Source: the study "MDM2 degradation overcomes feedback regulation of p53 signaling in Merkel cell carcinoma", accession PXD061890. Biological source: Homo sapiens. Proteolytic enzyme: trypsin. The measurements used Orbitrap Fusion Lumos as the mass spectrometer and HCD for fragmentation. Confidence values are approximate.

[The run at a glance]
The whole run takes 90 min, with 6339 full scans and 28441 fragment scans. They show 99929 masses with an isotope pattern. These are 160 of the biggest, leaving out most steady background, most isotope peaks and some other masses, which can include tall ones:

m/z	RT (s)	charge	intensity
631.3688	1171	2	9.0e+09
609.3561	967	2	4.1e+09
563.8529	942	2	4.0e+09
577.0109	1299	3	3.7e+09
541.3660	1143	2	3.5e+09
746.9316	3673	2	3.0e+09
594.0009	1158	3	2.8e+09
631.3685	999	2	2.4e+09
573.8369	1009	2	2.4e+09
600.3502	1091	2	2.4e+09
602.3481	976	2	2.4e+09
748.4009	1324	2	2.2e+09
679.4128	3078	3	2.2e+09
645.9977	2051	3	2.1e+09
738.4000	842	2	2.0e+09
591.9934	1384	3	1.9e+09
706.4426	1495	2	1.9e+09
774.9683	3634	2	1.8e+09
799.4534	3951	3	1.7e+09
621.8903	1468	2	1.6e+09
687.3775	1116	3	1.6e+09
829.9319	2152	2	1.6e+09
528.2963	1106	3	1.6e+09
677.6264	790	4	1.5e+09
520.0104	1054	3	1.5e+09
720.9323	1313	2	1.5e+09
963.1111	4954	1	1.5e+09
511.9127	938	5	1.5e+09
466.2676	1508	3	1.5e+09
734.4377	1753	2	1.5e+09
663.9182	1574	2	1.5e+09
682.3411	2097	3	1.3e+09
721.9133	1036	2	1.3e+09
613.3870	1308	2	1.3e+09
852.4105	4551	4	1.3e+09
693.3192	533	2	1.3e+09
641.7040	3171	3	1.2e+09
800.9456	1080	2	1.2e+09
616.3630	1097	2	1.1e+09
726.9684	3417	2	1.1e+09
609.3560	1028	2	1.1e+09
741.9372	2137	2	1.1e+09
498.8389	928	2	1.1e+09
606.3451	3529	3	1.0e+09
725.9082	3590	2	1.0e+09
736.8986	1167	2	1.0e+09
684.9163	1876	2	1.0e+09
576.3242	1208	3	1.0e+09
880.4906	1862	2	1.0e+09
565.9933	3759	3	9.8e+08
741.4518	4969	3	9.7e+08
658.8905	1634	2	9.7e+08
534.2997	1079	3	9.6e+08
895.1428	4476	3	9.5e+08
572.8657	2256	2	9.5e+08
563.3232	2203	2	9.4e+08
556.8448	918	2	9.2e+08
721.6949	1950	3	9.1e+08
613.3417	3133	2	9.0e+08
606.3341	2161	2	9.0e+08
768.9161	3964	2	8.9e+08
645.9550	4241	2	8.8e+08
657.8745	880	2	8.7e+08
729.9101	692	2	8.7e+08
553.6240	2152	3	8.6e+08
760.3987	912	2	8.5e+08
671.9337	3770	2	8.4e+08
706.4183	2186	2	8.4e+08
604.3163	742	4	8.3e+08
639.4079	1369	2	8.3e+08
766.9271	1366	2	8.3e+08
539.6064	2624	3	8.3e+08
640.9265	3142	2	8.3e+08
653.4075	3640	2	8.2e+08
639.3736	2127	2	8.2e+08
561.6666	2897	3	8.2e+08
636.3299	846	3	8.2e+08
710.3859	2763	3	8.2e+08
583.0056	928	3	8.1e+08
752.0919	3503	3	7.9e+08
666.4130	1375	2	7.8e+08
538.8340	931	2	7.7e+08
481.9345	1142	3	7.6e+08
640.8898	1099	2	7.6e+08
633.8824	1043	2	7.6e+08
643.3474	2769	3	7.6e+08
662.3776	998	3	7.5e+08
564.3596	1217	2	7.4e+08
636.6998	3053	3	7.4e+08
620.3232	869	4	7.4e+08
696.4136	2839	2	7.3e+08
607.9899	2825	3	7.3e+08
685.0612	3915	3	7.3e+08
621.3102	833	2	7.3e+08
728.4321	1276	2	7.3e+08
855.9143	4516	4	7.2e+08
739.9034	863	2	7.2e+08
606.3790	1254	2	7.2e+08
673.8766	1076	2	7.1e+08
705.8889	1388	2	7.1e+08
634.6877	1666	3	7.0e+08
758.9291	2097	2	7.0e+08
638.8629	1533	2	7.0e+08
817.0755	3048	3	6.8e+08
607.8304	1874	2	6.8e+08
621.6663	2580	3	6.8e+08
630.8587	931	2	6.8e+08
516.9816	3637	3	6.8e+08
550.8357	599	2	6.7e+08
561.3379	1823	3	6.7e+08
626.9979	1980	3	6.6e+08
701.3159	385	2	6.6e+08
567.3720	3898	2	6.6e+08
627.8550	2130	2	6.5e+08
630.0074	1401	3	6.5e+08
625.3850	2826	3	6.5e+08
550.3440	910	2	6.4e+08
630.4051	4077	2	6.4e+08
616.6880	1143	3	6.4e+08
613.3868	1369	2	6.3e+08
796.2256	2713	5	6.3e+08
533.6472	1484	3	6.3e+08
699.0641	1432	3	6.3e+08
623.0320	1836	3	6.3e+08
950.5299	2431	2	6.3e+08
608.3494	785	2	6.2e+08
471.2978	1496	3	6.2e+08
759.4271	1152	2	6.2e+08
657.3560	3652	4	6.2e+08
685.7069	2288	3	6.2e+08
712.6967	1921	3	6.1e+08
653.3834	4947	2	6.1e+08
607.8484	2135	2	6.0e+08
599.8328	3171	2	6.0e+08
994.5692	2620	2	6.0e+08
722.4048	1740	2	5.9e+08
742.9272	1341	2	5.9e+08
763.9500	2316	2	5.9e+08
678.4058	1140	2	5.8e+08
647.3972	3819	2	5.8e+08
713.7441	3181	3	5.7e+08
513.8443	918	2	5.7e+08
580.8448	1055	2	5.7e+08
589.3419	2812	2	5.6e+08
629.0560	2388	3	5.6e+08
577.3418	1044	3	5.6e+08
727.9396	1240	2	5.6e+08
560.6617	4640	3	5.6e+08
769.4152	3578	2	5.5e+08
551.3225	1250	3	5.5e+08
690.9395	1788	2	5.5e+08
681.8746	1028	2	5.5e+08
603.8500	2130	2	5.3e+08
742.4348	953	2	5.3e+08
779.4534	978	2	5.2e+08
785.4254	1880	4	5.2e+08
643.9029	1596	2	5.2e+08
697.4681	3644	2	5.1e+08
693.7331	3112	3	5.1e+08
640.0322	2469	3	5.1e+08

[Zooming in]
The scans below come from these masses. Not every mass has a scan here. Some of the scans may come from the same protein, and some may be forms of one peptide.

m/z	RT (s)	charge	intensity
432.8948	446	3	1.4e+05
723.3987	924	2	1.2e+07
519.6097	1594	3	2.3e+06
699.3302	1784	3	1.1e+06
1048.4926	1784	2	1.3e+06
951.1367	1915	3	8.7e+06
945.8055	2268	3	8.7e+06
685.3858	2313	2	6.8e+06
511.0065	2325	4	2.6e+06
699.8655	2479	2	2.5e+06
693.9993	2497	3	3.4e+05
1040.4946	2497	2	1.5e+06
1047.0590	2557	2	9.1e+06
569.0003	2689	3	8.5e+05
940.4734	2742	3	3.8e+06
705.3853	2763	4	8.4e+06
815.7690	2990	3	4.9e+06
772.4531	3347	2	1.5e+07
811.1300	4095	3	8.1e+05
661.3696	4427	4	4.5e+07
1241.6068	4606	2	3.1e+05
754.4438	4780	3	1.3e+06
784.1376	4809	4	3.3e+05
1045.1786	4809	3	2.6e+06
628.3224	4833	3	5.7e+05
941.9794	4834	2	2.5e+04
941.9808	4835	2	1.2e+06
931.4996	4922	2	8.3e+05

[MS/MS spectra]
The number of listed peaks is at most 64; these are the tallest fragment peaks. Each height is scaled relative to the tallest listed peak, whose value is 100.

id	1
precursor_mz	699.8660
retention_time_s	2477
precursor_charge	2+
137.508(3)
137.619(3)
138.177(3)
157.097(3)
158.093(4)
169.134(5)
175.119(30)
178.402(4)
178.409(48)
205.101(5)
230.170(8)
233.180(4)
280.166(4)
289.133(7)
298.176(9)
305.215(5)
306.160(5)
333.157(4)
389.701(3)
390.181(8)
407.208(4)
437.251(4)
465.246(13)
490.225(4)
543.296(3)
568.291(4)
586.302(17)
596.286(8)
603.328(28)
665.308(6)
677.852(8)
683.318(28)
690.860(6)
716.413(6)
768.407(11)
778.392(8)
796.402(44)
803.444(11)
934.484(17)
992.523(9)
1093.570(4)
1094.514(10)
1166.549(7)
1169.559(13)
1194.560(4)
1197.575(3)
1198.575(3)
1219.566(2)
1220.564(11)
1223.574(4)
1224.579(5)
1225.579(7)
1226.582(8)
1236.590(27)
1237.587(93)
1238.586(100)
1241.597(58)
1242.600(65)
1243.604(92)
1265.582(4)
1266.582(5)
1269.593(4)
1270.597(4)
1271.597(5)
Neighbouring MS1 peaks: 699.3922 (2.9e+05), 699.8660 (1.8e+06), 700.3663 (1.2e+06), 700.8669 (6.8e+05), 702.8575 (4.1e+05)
What each peak is: 175.119 y1 +R; 306.160 y2 +M; 407.208 y3 +T; 603.328 y5 +PV; 716.413 y6 +I; 803.444 y7 +S; 934.484 y8 +M; 465.246 b1 +[TMTpro]-C[Carbamidomethyl]; 596.286 b2 +M; 683.318 b3 +S; 796.402 b4 +I; 992.523 b6 +PV; 1093.570 b7 +T; 158.093 y1-NH3; 289.133 y2-NH3; 390.181 y3-NH3; 586.302 y5-NH3; 665.308 b3-H2O; 778.392 b4-H2O; 437.251 a1; 568.291 a2; 768.407 a4; 690.860 prec-H2O++; 280.166 int SIP-H2O; 298.176 int SIP; 305.215 tag ion
Leading candidate: [TMTpro]-C[Carbamidomethyl]MSIPVTMR - very strong
From: Mediator of RNA polymerase II transcription subunit 1 (MED1, Q15648)

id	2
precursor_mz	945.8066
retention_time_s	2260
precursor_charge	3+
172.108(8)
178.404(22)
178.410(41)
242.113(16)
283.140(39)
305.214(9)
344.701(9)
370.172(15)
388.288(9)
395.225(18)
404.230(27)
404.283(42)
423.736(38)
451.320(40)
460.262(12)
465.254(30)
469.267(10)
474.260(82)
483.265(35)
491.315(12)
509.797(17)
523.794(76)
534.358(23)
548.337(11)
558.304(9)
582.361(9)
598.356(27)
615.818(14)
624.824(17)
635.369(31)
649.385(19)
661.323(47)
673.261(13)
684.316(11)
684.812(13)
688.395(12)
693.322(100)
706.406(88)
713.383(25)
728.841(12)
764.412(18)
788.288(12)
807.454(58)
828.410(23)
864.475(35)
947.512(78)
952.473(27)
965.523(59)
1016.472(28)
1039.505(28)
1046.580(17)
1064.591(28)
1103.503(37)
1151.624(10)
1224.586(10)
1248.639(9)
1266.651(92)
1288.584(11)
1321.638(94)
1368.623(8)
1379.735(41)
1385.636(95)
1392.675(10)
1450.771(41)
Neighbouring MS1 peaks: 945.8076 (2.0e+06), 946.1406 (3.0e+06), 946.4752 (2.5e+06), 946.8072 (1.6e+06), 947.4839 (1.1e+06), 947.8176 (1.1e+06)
What each peak is: 451.320 y1 +K[TMTpro]; 598.356 y2 +M[Oxidation]; 713.383 y3 +D; 828.410 y4 +D; 1016.472 y6 +GM; 1103.503 y7 +S; 1288.584 y9 +GQ; 1385.636 y10 +P; 693.322 y10++; 728.841 y11++ +A; 404.283 b1 +[TMTpro]-V; 491.315 b2 +S; 548.337 b3 +G; 635.369 b4 +S; 706.406 b5 +A; 807.454 b6 +T; 864.475 b7 +G; 965.523 b8 +T; 1064.591 b9 +V; 1151.624 b10 +S; 1266.651 b11 +D; 1379.735 b12 +L; 1450.771 b13 +A; 534.358 y2-CH4SO; 649.385 y3-CH4SO; 764.412 y4-CH4SO; 952.473 y6-CH4SO; 1039.505 y7-CH4SO; 1224.586 y9-CH4SO; 1321.638 y10-CH4SO; 661.323 y10-CH4SO++; 684.316 y10-H2O++; 684.812 y10-NH3++; 1392.675 y11-CH4SO; 688.395 b5-H2O; 947.512 b8-H2O; 1046.580 b9-H2O; 1248.639 b11-H2O; 283.140 int PGQ; 370.172 int PGQS; 305.214 tag ion
Leading candidate: [TMTpro]-VSGSATGTVSDLAPGQSGMDDM[Oxidation]K[TMTpro] - very strong
From: Pre-mRNA-splicing factor SYF1 (XAB2, Q9HCS7)

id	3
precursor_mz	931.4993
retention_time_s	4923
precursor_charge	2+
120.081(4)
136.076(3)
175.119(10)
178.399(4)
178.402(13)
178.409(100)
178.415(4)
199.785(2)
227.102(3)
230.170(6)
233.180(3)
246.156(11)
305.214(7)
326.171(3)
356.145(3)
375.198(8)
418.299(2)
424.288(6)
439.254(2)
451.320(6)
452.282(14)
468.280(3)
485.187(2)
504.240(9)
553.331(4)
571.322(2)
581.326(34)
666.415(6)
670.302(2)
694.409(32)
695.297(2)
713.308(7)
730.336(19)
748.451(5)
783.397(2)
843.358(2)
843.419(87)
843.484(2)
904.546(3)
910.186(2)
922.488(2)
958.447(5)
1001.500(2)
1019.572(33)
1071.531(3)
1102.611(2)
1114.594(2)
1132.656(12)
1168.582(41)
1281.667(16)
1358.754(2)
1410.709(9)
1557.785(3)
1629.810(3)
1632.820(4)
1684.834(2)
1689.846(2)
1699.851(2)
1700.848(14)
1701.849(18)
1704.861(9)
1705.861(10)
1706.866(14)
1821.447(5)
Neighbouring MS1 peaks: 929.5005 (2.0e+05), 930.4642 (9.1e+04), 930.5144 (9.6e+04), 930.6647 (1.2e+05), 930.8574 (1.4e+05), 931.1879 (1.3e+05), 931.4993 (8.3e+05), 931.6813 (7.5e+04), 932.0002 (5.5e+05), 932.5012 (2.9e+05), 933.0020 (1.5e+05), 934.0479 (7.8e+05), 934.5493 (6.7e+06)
What each peak is: 175.119 y1 +R; 246.156 y2 +A; 375.198 y3 +E; 504.240 y4 +E; 730.336 y6 +PE; 843.419 y7 +I; 958.447 y8 +D; 1071.531 y9 +L; 1168.582 y10 +P; 1281.667 y11 +L; 1410.709 y12 +E; 452.282 b1 +[TMTpro]-F; 581.326 b2 +E; 694.409 b3 +L; 904.546 b5 +PL; 1019.572 b6 +D; 1132.656 b7 +I; 1358.754 b9 +PE; 713.308 y6-NH3; 424.288 a1; 553.331 a2; 666.415 a3; 922.488 prec-H2O++; 227.102 int PE; 326.171 int PLD; 356.145 int PEE; 439.254 int LPLD; 485.187 int PEEE; 120.081 imm F; 305.214 tag ion
Leading candidate: [TMTpro]-FELPLDIPEEEAR - very strong
From: Protein unc-13 homolog A (UNC13A, Q9UPW8)

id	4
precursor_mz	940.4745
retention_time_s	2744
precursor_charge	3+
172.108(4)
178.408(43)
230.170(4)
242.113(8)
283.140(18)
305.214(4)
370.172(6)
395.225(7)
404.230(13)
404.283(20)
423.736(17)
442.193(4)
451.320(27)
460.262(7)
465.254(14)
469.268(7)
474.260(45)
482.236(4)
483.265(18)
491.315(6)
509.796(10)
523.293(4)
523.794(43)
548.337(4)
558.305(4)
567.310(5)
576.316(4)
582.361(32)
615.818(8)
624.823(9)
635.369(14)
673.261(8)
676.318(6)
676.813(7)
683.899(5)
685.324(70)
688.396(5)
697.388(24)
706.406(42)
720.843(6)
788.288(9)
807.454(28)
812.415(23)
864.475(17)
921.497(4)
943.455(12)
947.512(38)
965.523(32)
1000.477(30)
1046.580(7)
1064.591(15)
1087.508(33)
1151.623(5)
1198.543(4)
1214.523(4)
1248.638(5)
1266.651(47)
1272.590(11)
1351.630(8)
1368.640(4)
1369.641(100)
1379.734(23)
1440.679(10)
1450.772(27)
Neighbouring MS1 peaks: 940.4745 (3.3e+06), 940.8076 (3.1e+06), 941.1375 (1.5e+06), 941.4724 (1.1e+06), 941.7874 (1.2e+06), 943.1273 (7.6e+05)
Compared with scan 2, this peptide measures about 16.00 Da lighter. Recurring here: scan 2's b7, b8, b9, b10, b11, b12, b13 and y1. Shifted by that mass: scan 2's y2 to 582.361, y3 to 697.388, y4 to 812.415, y6 to 1000.477, y7 to 1087.508.
What each peak is: 451.320 y1 +K[TMTpro]; 582.361 y2 +M; 697.388 y3 +D; 812.415 y4 +D; 943.455 y5 +M; 1000.477 y6 +G; 1087.508 y7 +S; 1272.590 y9 +GQ; 1369.641 y10 +P; 685.324 y10++; 1440.679 y11 +A; 720.843 y11++; 404.283 b1 +[TMTpro]-V; 491.315 b2 +S; 548.337 b3 +G; 635.369 b4 +S; 706.406 b5 +A; 807.454 b6 +T; 864.475 b7 +G; 965.523 b8 +T; 1064.591 b9 +V; 1151.623 b10 +S; 1266.651 b11 +D; 1379.734 b12 +L; 1450.772 b13 +A; 1198.543 y8-NH3; 1351.630 y10-H2O; 676.318 y10-H2O++; 676.813 y10-NH3++; 688.396 b5-H2O; 947.512 b8-H2O; 1046.580 b9-H2O; 1248.638 b11-H2O; 283.140 int PGQ; 370.172 int PGQS; 305.214 tag ion
Leading candidate: [TMTpro]-VSGSATGTVSDLAPGQSGMDDMK[TMTpro] - very strong
From: Pre-mRNA-splicing factor SYF1 (XAB2, Q9HCS7)

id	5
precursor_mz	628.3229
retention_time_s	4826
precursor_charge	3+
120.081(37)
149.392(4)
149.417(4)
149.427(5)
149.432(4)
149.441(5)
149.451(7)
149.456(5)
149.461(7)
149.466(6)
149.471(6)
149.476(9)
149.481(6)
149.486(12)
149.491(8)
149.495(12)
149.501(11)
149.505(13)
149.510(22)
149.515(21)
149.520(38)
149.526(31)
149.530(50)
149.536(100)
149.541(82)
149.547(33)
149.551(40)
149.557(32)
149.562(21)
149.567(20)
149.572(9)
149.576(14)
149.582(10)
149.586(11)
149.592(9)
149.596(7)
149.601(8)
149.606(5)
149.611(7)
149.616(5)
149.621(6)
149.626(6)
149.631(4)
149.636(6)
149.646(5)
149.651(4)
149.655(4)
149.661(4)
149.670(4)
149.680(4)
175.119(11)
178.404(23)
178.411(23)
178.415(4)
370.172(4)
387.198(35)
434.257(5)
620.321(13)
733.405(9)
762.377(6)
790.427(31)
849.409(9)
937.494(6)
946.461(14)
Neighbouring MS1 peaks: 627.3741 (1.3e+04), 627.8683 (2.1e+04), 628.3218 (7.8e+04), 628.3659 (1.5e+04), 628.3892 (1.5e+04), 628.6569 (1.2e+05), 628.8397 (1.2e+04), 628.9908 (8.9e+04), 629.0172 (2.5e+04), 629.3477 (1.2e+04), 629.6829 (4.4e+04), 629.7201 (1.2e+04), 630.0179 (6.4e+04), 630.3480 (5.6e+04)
What each peak is: 175.119 y1 +R; 387.198 y3 +PD; 762.377 y6 +FLD; 849.409 y7 +S; 946.461 y8 +P; 434.257 b1 +[TMTpro]-E; 620.321 b3 +EG; 733.405 b4 +L; 790.427 b5 +G; 937.494 b6 +F; 370.172 y3-NH3; 120.081 imm F
Leading candidate: [TMTpro]-EEGLGFPSFLDPDR - very strong
From: Protein FAM83H (FAM83H, Q6ZRV2)

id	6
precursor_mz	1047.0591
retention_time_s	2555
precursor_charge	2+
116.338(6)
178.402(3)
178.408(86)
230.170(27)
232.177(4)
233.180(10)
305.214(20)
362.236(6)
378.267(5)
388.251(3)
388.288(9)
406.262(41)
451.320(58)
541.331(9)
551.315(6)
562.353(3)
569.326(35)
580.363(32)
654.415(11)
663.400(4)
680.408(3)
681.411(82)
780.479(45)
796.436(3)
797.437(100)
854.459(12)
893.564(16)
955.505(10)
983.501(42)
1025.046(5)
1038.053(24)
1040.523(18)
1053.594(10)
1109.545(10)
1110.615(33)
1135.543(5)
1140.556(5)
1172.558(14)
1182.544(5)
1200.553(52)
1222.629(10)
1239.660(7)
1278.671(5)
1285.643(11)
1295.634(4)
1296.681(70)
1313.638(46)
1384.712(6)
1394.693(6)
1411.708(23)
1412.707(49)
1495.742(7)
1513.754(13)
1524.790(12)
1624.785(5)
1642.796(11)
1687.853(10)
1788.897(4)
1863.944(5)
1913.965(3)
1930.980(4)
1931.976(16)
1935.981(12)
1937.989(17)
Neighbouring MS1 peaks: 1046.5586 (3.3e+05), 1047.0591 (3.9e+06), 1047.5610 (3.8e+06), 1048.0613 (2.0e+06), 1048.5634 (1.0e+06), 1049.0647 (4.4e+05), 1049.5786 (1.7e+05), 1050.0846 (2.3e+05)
What each peak is: 451.320 y1 +K[TMTpro]; 580.363 y2 +E; 681.411 y3 +T; 780.479 y4 +V; 893.564 y5 +I; 1053.594 y6 +C[Carbamidomethyl]; 1110.615 y7 +G; 1239.660 y8 +E; 1296.681 y9 +G; 1411.708 y10 +D; 1524.790 y11 +L; 1687.853 y12 +Y; 406.262 b1 +[TMTpro]-T; 569.326 b2 +Y; 797.437 b4 +LD; 854.459 b5 +G; 983.501 b6 +E; 1040.523 b7 +G; 1200.553 b8 +C[Carbamidomethyl]; 1313.638 b9 +I; 1412.707 b10 +V; 1513.754 b11 +T; 1642.796 b12 +E; 562.353 y2-H2O; 663.400 y3-H2O; 1222.629 y8-NH3; 1278.671 y9-H2O; 551.315 b2-H2O; 1182.544 b8-H2O; 1295.634 b9-H2O; 1394.693 b10-H2O; 1495.742 b11-H2O; 1624.785 b12-H2O; 378.267 a1; 541.331 a2; 654.415 a3; 955.505 a6; 1172.558 a8; 1285.643 a9; 1384.712 a10; 1038.053 prec-H2O++; 305.214 tag ion
Leading candidate: [TMTpro]-TYLDGEGC[Carbamidomethyl]IVTEK[TMTpro] - very strong
From: DNA polymerase delta subunit 3 (POLD3, Q15054)

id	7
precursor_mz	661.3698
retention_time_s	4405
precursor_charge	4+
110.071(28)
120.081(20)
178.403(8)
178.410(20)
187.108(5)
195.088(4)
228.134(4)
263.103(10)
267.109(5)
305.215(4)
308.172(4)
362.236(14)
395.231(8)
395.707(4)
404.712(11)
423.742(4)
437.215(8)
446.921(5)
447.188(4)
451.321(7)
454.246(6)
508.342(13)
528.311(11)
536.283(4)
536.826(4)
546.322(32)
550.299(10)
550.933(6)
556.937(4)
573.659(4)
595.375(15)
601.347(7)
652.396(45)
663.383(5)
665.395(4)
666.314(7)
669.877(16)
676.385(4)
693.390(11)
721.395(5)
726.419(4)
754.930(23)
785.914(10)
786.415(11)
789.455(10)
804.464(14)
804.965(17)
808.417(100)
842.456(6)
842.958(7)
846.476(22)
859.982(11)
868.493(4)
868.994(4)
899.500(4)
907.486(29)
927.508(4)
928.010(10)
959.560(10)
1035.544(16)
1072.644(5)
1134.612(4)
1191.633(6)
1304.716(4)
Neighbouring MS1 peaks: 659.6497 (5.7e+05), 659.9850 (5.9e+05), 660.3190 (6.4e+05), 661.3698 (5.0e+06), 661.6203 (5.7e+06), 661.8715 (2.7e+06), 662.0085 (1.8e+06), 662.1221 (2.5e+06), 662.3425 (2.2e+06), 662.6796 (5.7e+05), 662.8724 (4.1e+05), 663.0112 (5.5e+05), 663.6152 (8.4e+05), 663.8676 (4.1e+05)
What each peak is: 451.321 y1 +K[TMTpro]; 508.342 y2 +G; 595.375 y3 +S; 652.396 y4 +G; 789.455 y5 +H; 395.231 y5++; 846.476 y6 +G; 423.742 y6++; 959.560 y7 +L; 1072.644 y8 +L; 536.826 y8++; 601.347 y9++ +E; 669.877 y10++ +H; 446.921 y10+++; 726.419 y11++ +L; 754.930 y12++ +G; 804.464 y13++ +V; 868.493 y14++ +Q; 362.236 b1 +[TMTpro]-G; 546.322 b3 +PS; 693.390 b4 +F; 808.417 b5 +D; 907.486 b6 +V; 1035.544 b7 +Q; 1134.612 b8 +V; 1191.633 b9 +G; 1304.716 b10 +L; 721.395 b11++ +H; 785.914 b12++ +E; 842.456 b13++ +L; 927.508 b15++ +LG; 859.982 y14-NH3++; 528.311 b3-H2O; 665.395 a4; 195.088 int GH; 228.134 int VQ; 263.103 int FD; 267.109 int HE; 308.172 int GLH; 437.215 int GLHE; 447.188 int PSFD; 110.071 imm H; 120.081 imm F; 305.215 tag ion; 786.415 b12++ 13C; 804.965 y13++ 13C; 842.958 b13++ 13C; 868.994 y14++ 13C
Leading candidate: [TMTpro]-GPSFDVQVGLHELLGHGSGK[TMTpro] - very strong
From: Dipeptidyl peptidase 3 (DPP3, Q9NY33)

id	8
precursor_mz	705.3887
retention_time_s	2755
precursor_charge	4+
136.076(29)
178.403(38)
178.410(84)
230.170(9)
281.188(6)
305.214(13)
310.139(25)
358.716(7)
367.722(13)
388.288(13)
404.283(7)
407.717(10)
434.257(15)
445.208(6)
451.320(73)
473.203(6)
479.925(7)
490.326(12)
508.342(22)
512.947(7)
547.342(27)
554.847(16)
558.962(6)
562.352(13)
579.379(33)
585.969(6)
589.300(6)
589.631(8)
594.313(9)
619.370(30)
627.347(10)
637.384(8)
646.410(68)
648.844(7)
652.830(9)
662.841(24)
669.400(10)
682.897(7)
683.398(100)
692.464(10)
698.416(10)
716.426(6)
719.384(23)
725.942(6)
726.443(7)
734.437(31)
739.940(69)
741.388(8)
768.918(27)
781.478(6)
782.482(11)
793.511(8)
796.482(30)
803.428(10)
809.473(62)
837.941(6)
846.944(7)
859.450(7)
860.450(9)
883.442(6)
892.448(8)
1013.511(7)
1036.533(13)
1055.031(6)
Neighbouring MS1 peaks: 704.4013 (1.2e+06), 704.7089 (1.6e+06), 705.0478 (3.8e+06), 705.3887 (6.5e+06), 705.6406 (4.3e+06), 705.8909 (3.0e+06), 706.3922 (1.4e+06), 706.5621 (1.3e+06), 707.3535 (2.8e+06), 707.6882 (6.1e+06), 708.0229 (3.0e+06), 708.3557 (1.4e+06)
What each peak is: 451.320 y1 +K[TMTpro]; 579.379 y2 +Q; 692.464 y3 +L; 793.511 y4 +T; 404.283 b1 +[TMTpro]-V; 594.313 b9++; 662.841 b10++ +H; 719.384 b11++ +L; 479.925 b11+++; 768.918 b12++ +V; 512.947 b12+++; 892.448 b14++ +SC[Carbamidomethyl]; 1013.511 b16++ +LE; 562.352 y2-NH3; 803.428 b13-H2O++; 883.442 b14-H2O++; 1055.031 b17-H2O++; 305.214 tag ion
Leading candidate: [TMTpro]-VVMSSGGHQHLVSC[Carbamidomethyl]LETLQK[TMTpro] - very strong
From: Mediator of RNA polymerase II transcription subunit 1 (MED1, Q15648)

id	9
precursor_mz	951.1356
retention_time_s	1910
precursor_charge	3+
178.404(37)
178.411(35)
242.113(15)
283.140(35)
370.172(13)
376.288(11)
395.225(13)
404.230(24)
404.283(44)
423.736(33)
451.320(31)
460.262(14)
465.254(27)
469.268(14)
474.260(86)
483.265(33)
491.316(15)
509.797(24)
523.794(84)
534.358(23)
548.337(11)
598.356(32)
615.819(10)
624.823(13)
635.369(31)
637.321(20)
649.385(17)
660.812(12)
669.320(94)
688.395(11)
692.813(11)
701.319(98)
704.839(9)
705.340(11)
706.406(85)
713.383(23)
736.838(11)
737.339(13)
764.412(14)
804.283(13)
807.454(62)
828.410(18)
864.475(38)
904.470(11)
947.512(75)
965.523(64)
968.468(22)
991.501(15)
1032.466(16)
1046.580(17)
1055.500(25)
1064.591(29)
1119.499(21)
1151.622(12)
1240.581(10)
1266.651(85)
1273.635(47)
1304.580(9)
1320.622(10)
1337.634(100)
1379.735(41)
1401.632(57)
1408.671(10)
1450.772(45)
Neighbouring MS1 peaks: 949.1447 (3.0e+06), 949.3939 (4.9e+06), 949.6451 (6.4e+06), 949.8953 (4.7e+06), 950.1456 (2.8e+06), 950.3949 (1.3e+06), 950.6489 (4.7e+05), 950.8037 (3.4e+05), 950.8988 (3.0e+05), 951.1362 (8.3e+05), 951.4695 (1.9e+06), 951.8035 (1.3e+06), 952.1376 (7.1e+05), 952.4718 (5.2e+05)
Compared with scan 2, the neutral mass is about 15.99 Da heavier. Recurring here: that scan's b10, b11, b12, b13, y1, y2, y3 and y4. Shifted by that mass, divided by the ion's charge: scan 2's y6 to 1032.466, y7 to 1119.499, y9 to 1304.580, y10 to 1401.632, y10++ to 701.319.
What each peak is: 451.320 y1 +K[TMTpro]; 598.356 y2 +M[Oxidation]; 713.383 y3 +D; 828.410 y4 +D; 1032.466 y6 +GM[Oxidation]; 1119.499 y7 +S; 1304.580 y9 +GQ; 1401.632 y10 +P; 701.319 y10++; 736.838 y11++ +A; 404.283 b1 +[TMTpro]-V; 491.316 b2 +S; 548.337 b3 +G; 635.369 b4 +S; 706.406 b5 +A; 807.454 b6 +T; 864.475 b7 +G; 965.523 b8 +T; 1064.591 b9 +V; 1151.622 b10 +S; 1266.651 b11 +D; 1379.735 b12 +L; 1450.772 b13 +A; 534.358 y2-CH4SO; 649.385 y3-CH4SO; 764.412 y4-CH4SO; 968.468 y6-CH4SO; 1055.500 y7-CH4SO; 1240.581 y9-CH4SO; 1337.634 y10-CH4SO; 669.320 y10-CH4SO++; 692.813 y10-NH3++; 1408.671 y11-CH4SO; 704.839 y11-CH4SO++; 688.395 b5-H2O; 947.512 b8-H2O; 1046.580 b9-H2O; 376.288 a1; 283.140 int PGQ; 370.172 int PGQS; 705.340 y11-CH4SO++ 13C; 737.339 y11++ 13C
Leading candidate: [TMTpro]-VSGSATGTVSDLAPGQSGM[Oxidation]DDM[Oxidation]K[TMTpro] - very strong
From: Pre-mRNA-splicing factor SYF1 (XAB2, Q9HCS7)

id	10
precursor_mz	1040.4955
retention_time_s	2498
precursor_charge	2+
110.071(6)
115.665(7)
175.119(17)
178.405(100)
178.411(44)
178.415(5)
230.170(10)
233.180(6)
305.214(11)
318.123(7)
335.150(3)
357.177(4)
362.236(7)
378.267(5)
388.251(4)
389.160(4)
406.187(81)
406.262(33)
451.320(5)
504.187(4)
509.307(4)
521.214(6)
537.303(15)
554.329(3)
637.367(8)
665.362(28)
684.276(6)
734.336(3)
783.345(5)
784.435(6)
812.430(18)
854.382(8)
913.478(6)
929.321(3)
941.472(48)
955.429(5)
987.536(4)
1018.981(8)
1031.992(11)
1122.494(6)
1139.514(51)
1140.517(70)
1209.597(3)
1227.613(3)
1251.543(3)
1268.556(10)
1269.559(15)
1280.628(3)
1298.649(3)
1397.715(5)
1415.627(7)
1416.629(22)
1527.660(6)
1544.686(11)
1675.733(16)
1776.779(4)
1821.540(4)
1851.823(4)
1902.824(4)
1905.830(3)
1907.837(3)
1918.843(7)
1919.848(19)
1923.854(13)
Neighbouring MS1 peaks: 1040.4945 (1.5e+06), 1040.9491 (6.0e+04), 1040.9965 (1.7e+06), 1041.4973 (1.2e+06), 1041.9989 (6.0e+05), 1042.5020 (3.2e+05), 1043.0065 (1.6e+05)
What each peak is: 175.119 y1 +R; 335.150 y2 +C[Carbamidomethyl]; 406.187 y3 +A; 521.214 y4 +D; 684.276 y5 +Y; 783.345 y6 +V; 854.382 y7 +A; 955.429 y8 +T; 1139.514 y10 +PS; 1268.556 y11 +E; 1415.627 y12 +F; 406.262 b1 +[TMTpro]-T; 537.303 b2 +M; 665.362 b3 +Q; 812.430 b4 +F; 941.472 b5 +E; 318.123 y2-NH3; 389.160 y3-NH3; 504.187 y4-NH3; 1122.494 y10-NH3; 378.267 a1; 509.307 a2; 637.367 a3; 784.435 a4; 913.478 a5; 357.177 int PSTA; 305.214 tag ion; 1140.517 y10 13C; 1269.559 y11 13C
Leading candidate: [TMTpro]-TMQFEPSTAVYDAC[Carbamidomethyl]R - very strong
From: Talin-2 (TLN2, Q9Y4G6)

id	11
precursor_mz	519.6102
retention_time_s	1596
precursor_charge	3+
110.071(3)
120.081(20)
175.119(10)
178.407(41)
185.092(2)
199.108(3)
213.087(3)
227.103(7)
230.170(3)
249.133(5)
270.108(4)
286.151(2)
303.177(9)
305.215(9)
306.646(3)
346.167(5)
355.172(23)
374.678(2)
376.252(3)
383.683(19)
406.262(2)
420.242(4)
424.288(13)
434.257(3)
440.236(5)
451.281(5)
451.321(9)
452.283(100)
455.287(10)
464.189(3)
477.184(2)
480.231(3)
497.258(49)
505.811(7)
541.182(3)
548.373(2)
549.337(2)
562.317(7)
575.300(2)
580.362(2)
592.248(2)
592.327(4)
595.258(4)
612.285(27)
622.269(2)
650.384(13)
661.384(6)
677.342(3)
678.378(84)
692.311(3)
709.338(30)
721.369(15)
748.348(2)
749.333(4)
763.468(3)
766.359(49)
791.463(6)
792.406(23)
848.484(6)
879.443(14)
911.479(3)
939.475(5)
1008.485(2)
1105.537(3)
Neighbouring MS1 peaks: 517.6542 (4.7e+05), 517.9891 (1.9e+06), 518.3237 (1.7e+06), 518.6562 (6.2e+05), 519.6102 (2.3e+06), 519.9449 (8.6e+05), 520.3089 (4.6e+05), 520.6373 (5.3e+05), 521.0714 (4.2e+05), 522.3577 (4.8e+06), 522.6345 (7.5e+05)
What each peak is: 175.119 y1 +R; 303.177 y2 +Q; 440.236 y3 +H; 497.258 y4 +G; 249.133 y4++; 612.285 y5 +D; 306.646 y5++; 709.338 y6 +P; 355.172 y6++; 766.359 y7 +G; 383.683 y7++; 879.443 y8 +L; 1008.485 y9 +E; 1105.537 y10 +P; 452.283 b1 +[TMTpro]-F; 549.337 b2 +P; 678.378 b3 +E; 791.463 b4 +L; 848.484 b5 +G; 286.151 y2-NH3; 480.231 y4-NH3; 595.258 y5-NH3; 692.311 y6-NH3; 346.167 y6-H2O++; 748.348 y7-H2O; 749.333 y7-NH3; 374.678 y7-H2O++; 424.288 a1; 650.384 a3; 763.468 a4; 185.092 int PD-CO; 199.108 int PE-CO; 213.087 int PD; 227.103 int PE; 270.108 int GPD; 110.071 imm H; 120.081 imm F; 305.215 tag ion
Leading candidate: [TMTpro]-FPELGPDGHQR - very strong
From: Protein FAM83H (FAM83H, Q6ZRV2)

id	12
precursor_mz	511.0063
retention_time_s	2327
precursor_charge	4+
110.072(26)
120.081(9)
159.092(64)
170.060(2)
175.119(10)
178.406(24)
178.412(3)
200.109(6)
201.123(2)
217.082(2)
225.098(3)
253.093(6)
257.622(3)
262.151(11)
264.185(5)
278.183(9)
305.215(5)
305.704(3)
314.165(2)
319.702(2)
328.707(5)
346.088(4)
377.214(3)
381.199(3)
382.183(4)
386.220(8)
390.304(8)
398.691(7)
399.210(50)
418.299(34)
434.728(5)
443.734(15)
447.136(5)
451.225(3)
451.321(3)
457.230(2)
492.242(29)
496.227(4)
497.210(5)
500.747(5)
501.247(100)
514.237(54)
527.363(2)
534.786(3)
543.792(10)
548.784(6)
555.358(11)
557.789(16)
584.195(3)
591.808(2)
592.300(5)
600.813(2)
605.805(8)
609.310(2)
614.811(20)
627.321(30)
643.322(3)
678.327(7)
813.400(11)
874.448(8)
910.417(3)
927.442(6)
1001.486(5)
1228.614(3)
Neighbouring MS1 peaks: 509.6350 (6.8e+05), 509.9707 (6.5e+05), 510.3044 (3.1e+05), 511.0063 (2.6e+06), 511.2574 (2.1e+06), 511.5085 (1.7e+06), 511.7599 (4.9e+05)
What each peak is: 175.119 y1 +R; 262.151 y2 +S; 399.210 y3 +H; 200.109 y3++; 514.237 y4 +D; 257.622 y4++; 627.321 y5 +L; 314.165 y5++; 813.400 y6 +W; 927.442 y7 +N; 496.227 y12+++; 418.299 b1 +[TMTpro]-L; 555.358 b2 +H; 278.183 b2++; 328.707 b3++ +T; 386.220 b4++ +D; 443.734 b5++ +D; 1001.486 b6 +D; 501.247 b6++; 557.789 b7++ +L; 1228.614 b8 +N; 614.811 b8++; 381.199 y3-H2O; 382.183 y3-NH3; 497.210 y4-NH3; 609.310 y5-H2O; 398.691 y6-NH3++; 910.417 y7-NH3; 319.702 b3-H2O++; 377.214 b4-H2O++; 434.728 b5-H2O++; 492.242 b6-H2O++; 548.784 b7-H2O++; 605.805 b8-H2O++; 390.304 a1; 527.363 a2; 217.082 int TD; 225.098 int HS; 253.093 int DH; 346.088 int DDD; 447.136 int TDDD; 110.072 imm H; 159.092 imm W; 305.215 tag ion
Leading candidate: [TMTpro]-LHTDDDLNWLDHSR - very strong
From: Talin-2 (TLN2, Q9Y4G6)

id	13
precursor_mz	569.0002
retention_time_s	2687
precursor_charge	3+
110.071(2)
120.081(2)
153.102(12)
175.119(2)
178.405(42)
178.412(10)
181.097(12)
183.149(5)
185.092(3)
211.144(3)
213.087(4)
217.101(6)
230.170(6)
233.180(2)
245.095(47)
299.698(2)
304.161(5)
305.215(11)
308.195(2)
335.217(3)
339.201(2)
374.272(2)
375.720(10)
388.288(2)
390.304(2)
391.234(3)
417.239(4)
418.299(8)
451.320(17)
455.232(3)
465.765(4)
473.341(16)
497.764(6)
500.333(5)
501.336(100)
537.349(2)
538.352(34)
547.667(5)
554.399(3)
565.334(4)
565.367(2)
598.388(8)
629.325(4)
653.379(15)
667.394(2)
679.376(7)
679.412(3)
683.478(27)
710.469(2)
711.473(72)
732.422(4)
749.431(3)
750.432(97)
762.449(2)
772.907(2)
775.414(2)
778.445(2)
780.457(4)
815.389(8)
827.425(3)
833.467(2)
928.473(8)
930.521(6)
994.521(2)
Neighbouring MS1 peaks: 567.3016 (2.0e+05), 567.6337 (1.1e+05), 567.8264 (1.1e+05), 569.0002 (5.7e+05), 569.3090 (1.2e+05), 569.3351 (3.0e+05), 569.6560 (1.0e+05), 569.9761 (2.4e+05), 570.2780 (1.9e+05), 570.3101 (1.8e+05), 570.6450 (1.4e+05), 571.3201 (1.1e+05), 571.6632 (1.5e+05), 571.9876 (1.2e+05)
What each peak is: 451.320 y1 +K[TMTpro]; 538.352 y2 +S; 653.379 y3 +D; 750.432 y4 +P; 375.720 y4++; 994.521 y6 +PM[Oxidation]; 497.764 y6++; 501.336 b2 +[TMTpro]-PV; 598.388 b3 +P; 711.473 b4 +L; 732.422 y4-H2O; 833.467 y5-CH4SO; 930.521 y6-CH4SO; 465.765 y6-CH4SO++; 374.272 a1; 473.341 a2; 683.478 a4; 547.667 prec-CH4SO+++; 183.149 int PL-CO; 185.092 int PD-CO; 211.144 int PL; 213.087 int PD; 217.101 int PM[Oxidation]-CO; 245.095 int PM[Oxidation]; 308.195 int PLP; 455.232 int PLPM[Oxidation]; 305.215 tag ion
Leading candidate: [TMTpro]-PVPLPM[Oxidation]PDSK[TMTpro] - strong
From: Nuclear factor 1 X-type (NFIX, Q14938)

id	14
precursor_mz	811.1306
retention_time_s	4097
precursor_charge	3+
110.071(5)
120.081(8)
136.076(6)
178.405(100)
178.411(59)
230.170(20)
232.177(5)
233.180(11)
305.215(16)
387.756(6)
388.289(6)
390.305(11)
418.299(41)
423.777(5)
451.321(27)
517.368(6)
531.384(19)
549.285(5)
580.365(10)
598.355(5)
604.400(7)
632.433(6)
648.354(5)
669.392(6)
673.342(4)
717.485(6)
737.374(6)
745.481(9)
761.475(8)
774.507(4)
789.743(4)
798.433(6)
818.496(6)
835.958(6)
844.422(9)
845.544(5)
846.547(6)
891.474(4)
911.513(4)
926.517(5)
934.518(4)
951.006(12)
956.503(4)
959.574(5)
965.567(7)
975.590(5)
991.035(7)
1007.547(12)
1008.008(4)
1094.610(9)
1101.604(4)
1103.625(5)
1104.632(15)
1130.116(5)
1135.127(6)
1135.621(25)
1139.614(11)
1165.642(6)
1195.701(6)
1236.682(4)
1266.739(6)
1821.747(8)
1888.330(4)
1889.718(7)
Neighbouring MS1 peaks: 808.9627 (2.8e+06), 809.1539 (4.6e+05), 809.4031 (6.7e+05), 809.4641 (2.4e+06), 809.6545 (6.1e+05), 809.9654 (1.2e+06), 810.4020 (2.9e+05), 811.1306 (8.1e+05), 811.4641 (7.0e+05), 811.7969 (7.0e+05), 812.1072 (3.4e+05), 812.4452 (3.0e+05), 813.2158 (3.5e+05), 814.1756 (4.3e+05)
What each peak is: 451.321 y1 +K[TMTpro]; 580.365 y2 +E; 951.006 y11++; 1007.547 y12++ +L; 418.299 b1 +[TMTpro]-L; 531.384 b2 +L; 926.517 b11++; 991.035 b12++ +E; 390.305 a1; 632.433 a3; 305.215 tag ion
Leading candidate: [TMTpro]-LLEETDK[TMTpro]DGLEEK[TMTpro] - very weak or [TMTpro]-LLTT[Dehydrated]ILHSDGDLTEQGK[TMTpro] - very weak or [TMTpro]-LLTTILHS[Dehydrated]DGDLTEQGK[TMTpro] - very weak or [TMTpro]-LLTTILHSD[Dehydrated]GDLTEQGK[TMTpro] - very weak

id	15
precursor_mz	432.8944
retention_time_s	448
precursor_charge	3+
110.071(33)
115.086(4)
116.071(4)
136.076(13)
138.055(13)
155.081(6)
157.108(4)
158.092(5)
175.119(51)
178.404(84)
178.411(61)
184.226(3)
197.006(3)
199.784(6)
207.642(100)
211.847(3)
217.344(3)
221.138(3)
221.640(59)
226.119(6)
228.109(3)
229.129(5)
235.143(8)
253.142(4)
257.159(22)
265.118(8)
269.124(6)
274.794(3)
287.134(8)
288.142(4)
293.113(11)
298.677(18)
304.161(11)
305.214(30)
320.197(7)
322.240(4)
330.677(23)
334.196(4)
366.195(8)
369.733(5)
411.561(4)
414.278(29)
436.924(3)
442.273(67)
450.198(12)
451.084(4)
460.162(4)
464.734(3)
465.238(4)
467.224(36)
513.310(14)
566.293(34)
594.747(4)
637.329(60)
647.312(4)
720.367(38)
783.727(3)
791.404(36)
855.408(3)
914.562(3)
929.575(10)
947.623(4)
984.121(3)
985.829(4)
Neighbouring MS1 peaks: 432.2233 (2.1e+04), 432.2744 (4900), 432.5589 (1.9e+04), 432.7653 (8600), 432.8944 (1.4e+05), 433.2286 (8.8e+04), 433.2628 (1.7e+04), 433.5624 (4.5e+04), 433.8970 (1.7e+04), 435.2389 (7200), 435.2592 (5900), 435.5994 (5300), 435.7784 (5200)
What each peak is: 175.119 y1 +R; 304.161 y2 +E; 467.224 y3 +Y; 566.293 y4 +V; 637.329 y5 +A; 855.408 y7 +AM[Oxidation]; 442.273 b1 +[TMTpro]-H; 221.640 b1++; 513.310 b2 +A; 257.159 b2++; 330.677 b3++ +M[Oxidation]; 366.195 b4++ +A; 157.108 y1-H2O; 158.092 y1-NH3; 287.134 y2-NH3; 450.198 y3-NH3; 720.367 y6-CH4SO; 791.404 y7-CH4SO; 414.278 a1; 411.561 prec-CH4SO+++; 265.118 int YE-CO; 293.113 int YE; 110.071 imm H; 136.076 imm Y; 305.214 tag ion
Leading candidate: [TMTpro]-HAM[Oxidation]AVYER - very strong
From: Pre-mRNA-splicing factor SYF1 (XAB2, Q9HCS7)

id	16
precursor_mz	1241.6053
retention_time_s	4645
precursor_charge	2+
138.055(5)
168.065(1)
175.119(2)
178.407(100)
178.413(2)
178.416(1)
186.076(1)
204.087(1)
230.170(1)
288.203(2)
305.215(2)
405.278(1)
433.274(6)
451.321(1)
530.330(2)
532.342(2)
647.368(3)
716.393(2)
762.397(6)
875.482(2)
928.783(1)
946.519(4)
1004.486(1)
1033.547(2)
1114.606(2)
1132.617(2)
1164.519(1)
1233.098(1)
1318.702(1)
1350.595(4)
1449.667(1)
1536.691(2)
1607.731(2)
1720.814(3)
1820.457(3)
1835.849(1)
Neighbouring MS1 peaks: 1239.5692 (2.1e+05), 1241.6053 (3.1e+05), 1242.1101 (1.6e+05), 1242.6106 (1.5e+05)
What each peak is: 175.119 y1 +R; 288.203 y2 +L; 530.330 y4 +LE; 716.393 y6 +GE; 1004.486 y8 +QC[Carbamidomethyl]; 1164.519 y9 +C[Carbamidomethyl]; 1350.595 y10 +W; 1449.667 y11 +V; 1536.691 y12 +S; 1607.731 y13 +A; 1720.814 y14 +L; 1835.849 y15 +D; 433.274 b1 +[TMTpro]-Q; 532.342 b2 +V; 647.368 b3 +D; 762.397 b4 +D; 875.482 b5 +L; 946.519 b6 +A; 1033.547 b7 +S; 1132.617 b8 +V; 1318.702 b9 +W; 1114.606 b8-H2O; 405.278 a1; 1233.098 prec-NH3++; 305.215 tag ion
Leading candidate: [TMTpro]-QVDDLASVWC[Carbamidomethyl]QC[Carbamidomethyl]GELELR - very strong
From: Pre-mRNA-splicing factor SYF1 (XAB2, Q9HCS7)

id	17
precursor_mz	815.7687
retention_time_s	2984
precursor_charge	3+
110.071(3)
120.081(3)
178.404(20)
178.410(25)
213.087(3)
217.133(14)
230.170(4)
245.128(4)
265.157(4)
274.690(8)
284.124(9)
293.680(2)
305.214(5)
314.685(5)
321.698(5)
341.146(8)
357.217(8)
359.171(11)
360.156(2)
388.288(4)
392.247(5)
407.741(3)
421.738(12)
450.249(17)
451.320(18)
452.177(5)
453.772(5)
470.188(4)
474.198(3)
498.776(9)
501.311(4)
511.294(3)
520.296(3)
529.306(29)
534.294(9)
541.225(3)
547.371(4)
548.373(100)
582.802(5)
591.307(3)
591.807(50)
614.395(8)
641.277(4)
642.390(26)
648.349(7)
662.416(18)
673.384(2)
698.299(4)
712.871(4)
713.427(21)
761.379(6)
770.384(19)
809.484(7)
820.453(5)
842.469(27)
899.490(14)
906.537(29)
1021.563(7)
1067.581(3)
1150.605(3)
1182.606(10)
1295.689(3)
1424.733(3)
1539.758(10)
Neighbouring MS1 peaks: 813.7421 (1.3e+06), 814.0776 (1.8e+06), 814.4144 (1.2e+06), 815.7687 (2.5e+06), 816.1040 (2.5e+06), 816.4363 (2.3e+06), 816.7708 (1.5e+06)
What each peak is: 451.320 y1 +K[TMTpro]; 548.373 y2 +P; 274.690 y2++; 662.416 y3 +N; 809.484 y4 +F; 906.537 y5 +P; 453.772 y5++; 1021.563 y6 +D; 1150.605 y7 +E; 392.247 b1 +[TMTpro]-S; 529.306 b2 +H; 265.157 b2++; 642.390 b3 +I; 321.698 b3++; 713.427 b4 +A; 357.217 b4++; 842.469 b5 +E; 421.738 b5++; 899.490 b6 +G; 450.249 b6++; 498.776 b7++ +P; 1067.581 b8 +A; 534.294 b8++; 1182.606 b9 +D; 591.807 b9++; 1295.689 b10 +L; 648.349 b10++; 1424.733 b11 +E; 712.871 b11++; 1539.758 b12 +D; 770.384 b12++; 582.802 b9-H2O++; 761.379 b12-H2O++; 501.311 a2; 614.395 a3; 213.087 int DP; 217.133 int PF-CO; 245.128 int PF; 284.124 int EGP; 341.146 int GPAD; 359.171 int PFN; 360.156 int DPF; 474.198 int DPFN; 641.277 int PADLED; 110.071 imm H; 120.081 imm F; 305.214 tag ion
Leading candidate: [TMTpro]-SHIAEGPADLEDPFNPK[TMTpro] - very strong
From: Probable ATP-dependent RNA helicase DDX28 (DDX28, Q9NUL7)

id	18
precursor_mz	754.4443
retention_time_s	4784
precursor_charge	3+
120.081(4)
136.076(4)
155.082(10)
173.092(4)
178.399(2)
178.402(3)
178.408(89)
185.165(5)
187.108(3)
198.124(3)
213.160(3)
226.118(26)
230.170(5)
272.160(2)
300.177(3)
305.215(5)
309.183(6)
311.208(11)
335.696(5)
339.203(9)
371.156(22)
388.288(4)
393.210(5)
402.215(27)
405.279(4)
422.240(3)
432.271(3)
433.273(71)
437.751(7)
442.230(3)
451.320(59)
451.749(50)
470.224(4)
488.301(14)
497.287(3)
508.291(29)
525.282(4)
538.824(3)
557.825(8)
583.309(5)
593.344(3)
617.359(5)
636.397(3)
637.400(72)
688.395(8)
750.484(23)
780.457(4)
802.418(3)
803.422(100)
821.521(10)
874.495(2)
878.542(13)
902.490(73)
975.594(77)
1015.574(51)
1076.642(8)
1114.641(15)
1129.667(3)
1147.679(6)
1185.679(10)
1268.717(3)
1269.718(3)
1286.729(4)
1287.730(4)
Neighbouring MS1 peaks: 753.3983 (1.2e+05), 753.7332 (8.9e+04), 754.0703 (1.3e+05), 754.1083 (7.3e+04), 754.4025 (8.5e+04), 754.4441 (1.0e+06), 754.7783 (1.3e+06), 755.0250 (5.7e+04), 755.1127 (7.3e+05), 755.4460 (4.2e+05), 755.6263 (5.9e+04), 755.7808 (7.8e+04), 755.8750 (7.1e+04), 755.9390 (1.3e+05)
What each peak is: 451.320 y1 +K[TMTpro]; 637.400 y2 +W; 750.484 y3 +L; 821.521 y4 +A; 878.542 y5 +G; 975.594 y6 +P; 488.301 y6++; 1076.642 y7 +T; 538.824 y7++; 1147.679 y8 +A; 433.273 b1 +[TMTpro]-Q; 617.359 b3 +PS; 688.395 b4 +A; 803.422 b5 +D; 902.490 b6 +V; 1015.574 b7 +L; 1114.641 b8 +V; 1185.679 b9 +A; 1286.729 b10 +T; 1129.667 y8-H2O; 1268.717 b10-H2O; 405.279 a1; 874.495 a6; 155.082 int PG; 173.092 int AT; 185.165 int VL-CO; 213.160 int VL; 226.118 int PGA; 272.160 int VAT; 339.203 int PGAL; 371.156 int PSAD; 470.224 int PSADV; 525.282 int PGALW; 583.309 int PSADVL; 305.215 tag ion; 1269.718 b10-H2O 13C; 1287.730 b10 13C
Leading candidate: [TMTpro]-QPSADVLVATPGALWK[TMTpro] - very strong
From: Probable ATP-dependent RNA helicase DDX28 (DDX28, Q9NUL7)

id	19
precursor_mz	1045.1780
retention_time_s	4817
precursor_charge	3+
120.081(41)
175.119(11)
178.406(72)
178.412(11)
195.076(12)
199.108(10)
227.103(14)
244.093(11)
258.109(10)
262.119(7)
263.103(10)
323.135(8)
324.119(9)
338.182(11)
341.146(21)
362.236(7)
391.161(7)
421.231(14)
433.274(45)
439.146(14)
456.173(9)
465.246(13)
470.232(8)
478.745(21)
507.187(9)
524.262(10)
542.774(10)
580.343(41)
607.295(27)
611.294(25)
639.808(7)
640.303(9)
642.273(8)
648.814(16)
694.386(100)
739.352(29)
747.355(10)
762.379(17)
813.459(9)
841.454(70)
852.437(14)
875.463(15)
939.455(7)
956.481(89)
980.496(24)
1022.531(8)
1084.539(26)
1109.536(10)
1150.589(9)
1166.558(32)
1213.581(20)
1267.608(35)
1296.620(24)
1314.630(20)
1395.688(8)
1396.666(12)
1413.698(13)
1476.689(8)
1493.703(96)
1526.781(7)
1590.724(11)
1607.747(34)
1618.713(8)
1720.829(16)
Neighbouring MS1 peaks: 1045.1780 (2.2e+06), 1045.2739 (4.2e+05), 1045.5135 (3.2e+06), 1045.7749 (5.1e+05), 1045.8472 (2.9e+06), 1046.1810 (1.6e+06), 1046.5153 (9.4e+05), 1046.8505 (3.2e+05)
What each peak is: 175.119 y1 +R; 338.182 y2 +Y; 524.262 y3 +W; 611.294 y4 +S; 739.352 y5 +Q; 852.437 y6 +I; 980.496 y7 +Q; 1109.536 y8 +E; 1166.558 y9 +G; 1267.608 y10 +T; 1493.703 y12 +PE; 747.355 y12++; 1607.747 y13 +N; 1720.829 y14 +I; 362.236 b1 +[TMTpro]-G; 433.274 b2 +A; 580.343 b3 +F; 694.386 b4 +N; 841.454 b5 +F; 956.481 b6 +D; 1084.539 b7 +Q; 1213.581 b8 +E; 1314.630 b9 +T; 1413.698 b10 +V; 1526.781 b11 +I; 1476.689 y12-NH3; 1590.724 y13-NH3; 939.455 b6-NH3; 1296.620 b9-H2O; 1395.688 b10-H2O; 813.459 a5; 199.108 int PE-CO; 227.103 int PE; 244.093 int DQ; 258.109 int QE; 262.119 int FN; 263.103 int FD; 323.135 int NPE-H2O; 341.146 int NPE; 391.161 int FDQ; 642.273 int PETGEQ; 120.081 imm F
Leading candidate: [TMTpro]-GAFNFDQETVINPETGEQIQSWYR - very strong
From: Dipeptidyl peptidase 3 (DPP3, Q9NY33)

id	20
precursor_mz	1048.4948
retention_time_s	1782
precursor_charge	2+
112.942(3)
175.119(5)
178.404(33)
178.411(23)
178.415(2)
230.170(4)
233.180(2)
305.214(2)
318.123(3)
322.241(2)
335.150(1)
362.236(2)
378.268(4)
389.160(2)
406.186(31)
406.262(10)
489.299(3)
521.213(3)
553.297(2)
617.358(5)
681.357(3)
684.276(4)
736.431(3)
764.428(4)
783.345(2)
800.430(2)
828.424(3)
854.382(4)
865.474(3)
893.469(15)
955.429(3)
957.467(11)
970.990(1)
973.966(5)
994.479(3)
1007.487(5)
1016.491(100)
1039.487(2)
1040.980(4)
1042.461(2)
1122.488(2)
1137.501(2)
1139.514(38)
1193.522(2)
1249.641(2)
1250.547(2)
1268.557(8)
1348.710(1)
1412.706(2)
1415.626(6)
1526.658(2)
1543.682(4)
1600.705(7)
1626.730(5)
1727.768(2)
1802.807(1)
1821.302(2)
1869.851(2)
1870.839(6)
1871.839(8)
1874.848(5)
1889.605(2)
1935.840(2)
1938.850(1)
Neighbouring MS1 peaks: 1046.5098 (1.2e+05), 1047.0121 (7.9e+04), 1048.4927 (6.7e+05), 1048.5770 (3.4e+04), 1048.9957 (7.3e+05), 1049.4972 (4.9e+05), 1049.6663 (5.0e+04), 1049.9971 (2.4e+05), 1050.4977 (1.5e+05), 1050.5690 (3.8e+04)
Relative to scan 10, this peptide measures about 16.00 Da heavier. The peaks in common include that scan's y4, y5, y6, y7, y8, y10, y11 and y12. Moved by the same mass: scan 10's b2 to 553.297, b3 to 681.357, b4 to 828.424, b5 to 957.467.
What each peak is: 175.119 y1 +R; 335.150 y2 +C[Carbamidomethyl]; 406.186 y3 +A; 521.213 y4 +D; 684.276 y5 +Y; 783.345 y6 +V; 854.382 y7 +A; 955.429 y8 +T; 1042.461 y9 +S; 1139.514 y10 +P; 1268.557 y11 +E; 1415.626 y12 +F; 1543.682 y13 +Q; 406.262 b1 +[TMTpro]-T; 553.297 b2 +M[Oxidation]; 681.357 b3 +Q; 828.424 b4 +F; 957.467 b5 +E; 1412.706 b10; 318.123 y2-NH3; 389.160 y3-NH3; 1122.488 y10-NH3; 1250.547 y11-H2O; 1526.658 y13-NH3; 1626.730 y14-CH4SO; 489.299 b2-CH4SO; 617.358 b3-CH4SO; 764.428 b4-CH4SO; 893.469 b5-CH4SO; 1249.641 b9-CH4SO; 1348.710 b10-CH4SO; 378.268 a1; 800.430 a4; 1016.491 prec-CH4SO++; 1039.487 prec-H2O++; 305.214 tag ion
Leading candidate: [TMTpro]-TM[Oxidation]QFEPSTAVYDAC[Carbamidomethyl]R - very strong
From: Talin-2 (TLN2, Q9Y4G6)

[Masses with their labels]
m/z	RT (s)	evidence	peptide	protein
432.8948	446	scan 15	[TMTpro]-HAM[Oxidation]AVYER	XAB2
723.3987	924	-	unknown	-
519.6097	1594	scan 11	[TMTpro]-FPELGPDGHQR	FAM83H
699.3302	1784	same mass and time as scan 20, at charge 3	[TMTpro]-TM[Oxidation]QFEPSTAVYDAC[Carbamidomethyl]R	TLN2
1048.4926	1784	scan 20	[TMTpro]-TM[Oxidation]QFEPSTAVYDAC[Carbamidomethyl]R	TLN2
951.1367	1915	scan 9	[TMTpro]-VSGSATGTVSDLAPGQSGM[Oxidation]DDM[Oxidation]K[TMTpro]	XAB2
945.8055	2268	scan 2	[TMTpro]-VSGSATGTVSDLAPGQSGMDDM[Oxidation]K[TMTpro]	XAB2
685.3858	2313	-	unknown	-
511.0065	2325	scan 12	[TMTpro]-LHTDDDLNWLDHSR	TLN2
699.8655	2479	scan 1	[TMTpro]-C[Carbamidomethyl]MSIPVTMR	MED1
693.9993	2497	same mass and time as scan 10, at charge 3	[TMTpro]-TMQFEPSTAVYDAC[Carbamidomethyl]R	TLN2
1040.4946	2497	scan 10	[TMTpro]-TMQFEPSTAVYDAC[Carbamidomethyl]R	TLN2
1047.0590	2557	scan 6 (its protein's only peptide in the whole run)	[TMTpro]-TYLDGEGC[Carbamidomethyl]IVTEK[TMTpro]	POLD3 (rests on one peptide)
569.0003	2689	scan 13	[TMTpro]-PVPLPM[Oxidation]PDSK[TMTpro]	NFIX
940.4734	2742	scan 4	[TMTpro]-VSGSATGTVSDLAPGQSGMDDMK[TMTpro]	XAB2
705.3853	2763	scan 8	[TMTpro]-VVMSSGGHQHLVSC[Carbamidomethyl]LETLQK[TMTpro]	MED1
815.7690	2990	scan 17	[TMTpro]-SHIAEGPADLEDPFNPK[TMTpro]	DDX28
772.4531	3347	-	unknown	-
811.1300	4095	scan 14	[TMTpro]-LLEETDK[TMTpro]DGLEEK[TMTpro] (only a guess)	-
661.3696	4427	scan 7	[TMTpro]-GPSFDVQVGLHELLGHGSGK[TMTpro]	DPP3
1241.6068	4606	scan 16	[TMTpro]-QVDDLASVWC[Carbamidomethyl]QC[Carbamidomethyl]GELELR	XAB2
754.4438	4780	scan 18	[TMTpro]-QPSADVLVATPGALWK[TMTpro]	DDX28
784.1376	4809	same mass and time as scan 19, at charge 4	[TMTpro]-GAFNFDQETVINPETGEQIQSWYR	DPP3
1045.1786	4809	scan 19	[TMTpro]-GAFNFDQETVINPETGEQIQSWYR	DPP3
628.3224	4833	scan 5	[TMTpro]-EEGLGFPSFLDPDR	FAM83H
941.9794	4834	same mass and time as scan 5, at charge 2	[TMTpro]-EEGLGFPSFLDPDR	FAM83H
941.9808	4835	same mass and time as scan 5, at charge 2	[TMTpro]-EEGLGFPSFLDPDR	FAM83H
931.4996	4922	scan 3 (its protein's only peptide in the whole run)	[TMTpro]-FELPLDIPEEEAR	UNC13A (rests on one peptide)

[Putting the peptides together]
- Scans 1 and 8: 2 peptides of Mediator of RNA polymerase II transcription subunit 1 (MED1, Q15648). These scans cover residues 48-67 and 501-509 of its 1581 residues.
- Scans 2, 4, 9, 15 and 16: 3 peptides of Pre-mRNA-splicing factor SYF1 (XAB2, Q9HCS7). These scans cover residues 428-445, 611-618 and 748-770 of its 855 residues.
- Scans 5 and 11: 2 peptides of Protein FAM83H (FAM83H, Q6ZRV2). These scans cover residues 335-348 and 497-507 of its 1179 residues.
- Scans 7 and 19: 2 peptides of Dipeptidyl peptidase 3 (DPP3, Q9NY33). These scans cover residues 440-459 and 467-490 of its 737 residues.
- Scans 10, 12 and 20: 2 peptides of Talin-2 (TLN2, Q9Y4G6). These scans cover residues 18-32 and 167-180 of its 2542 residues.
- Scans 17 and 18: 2 peptides of Probable ATP-dependent RNA helicase DDX28 (DDX28, Q9NUL7). These scans cover residues 253-268 and 307-323 of its 540 residues.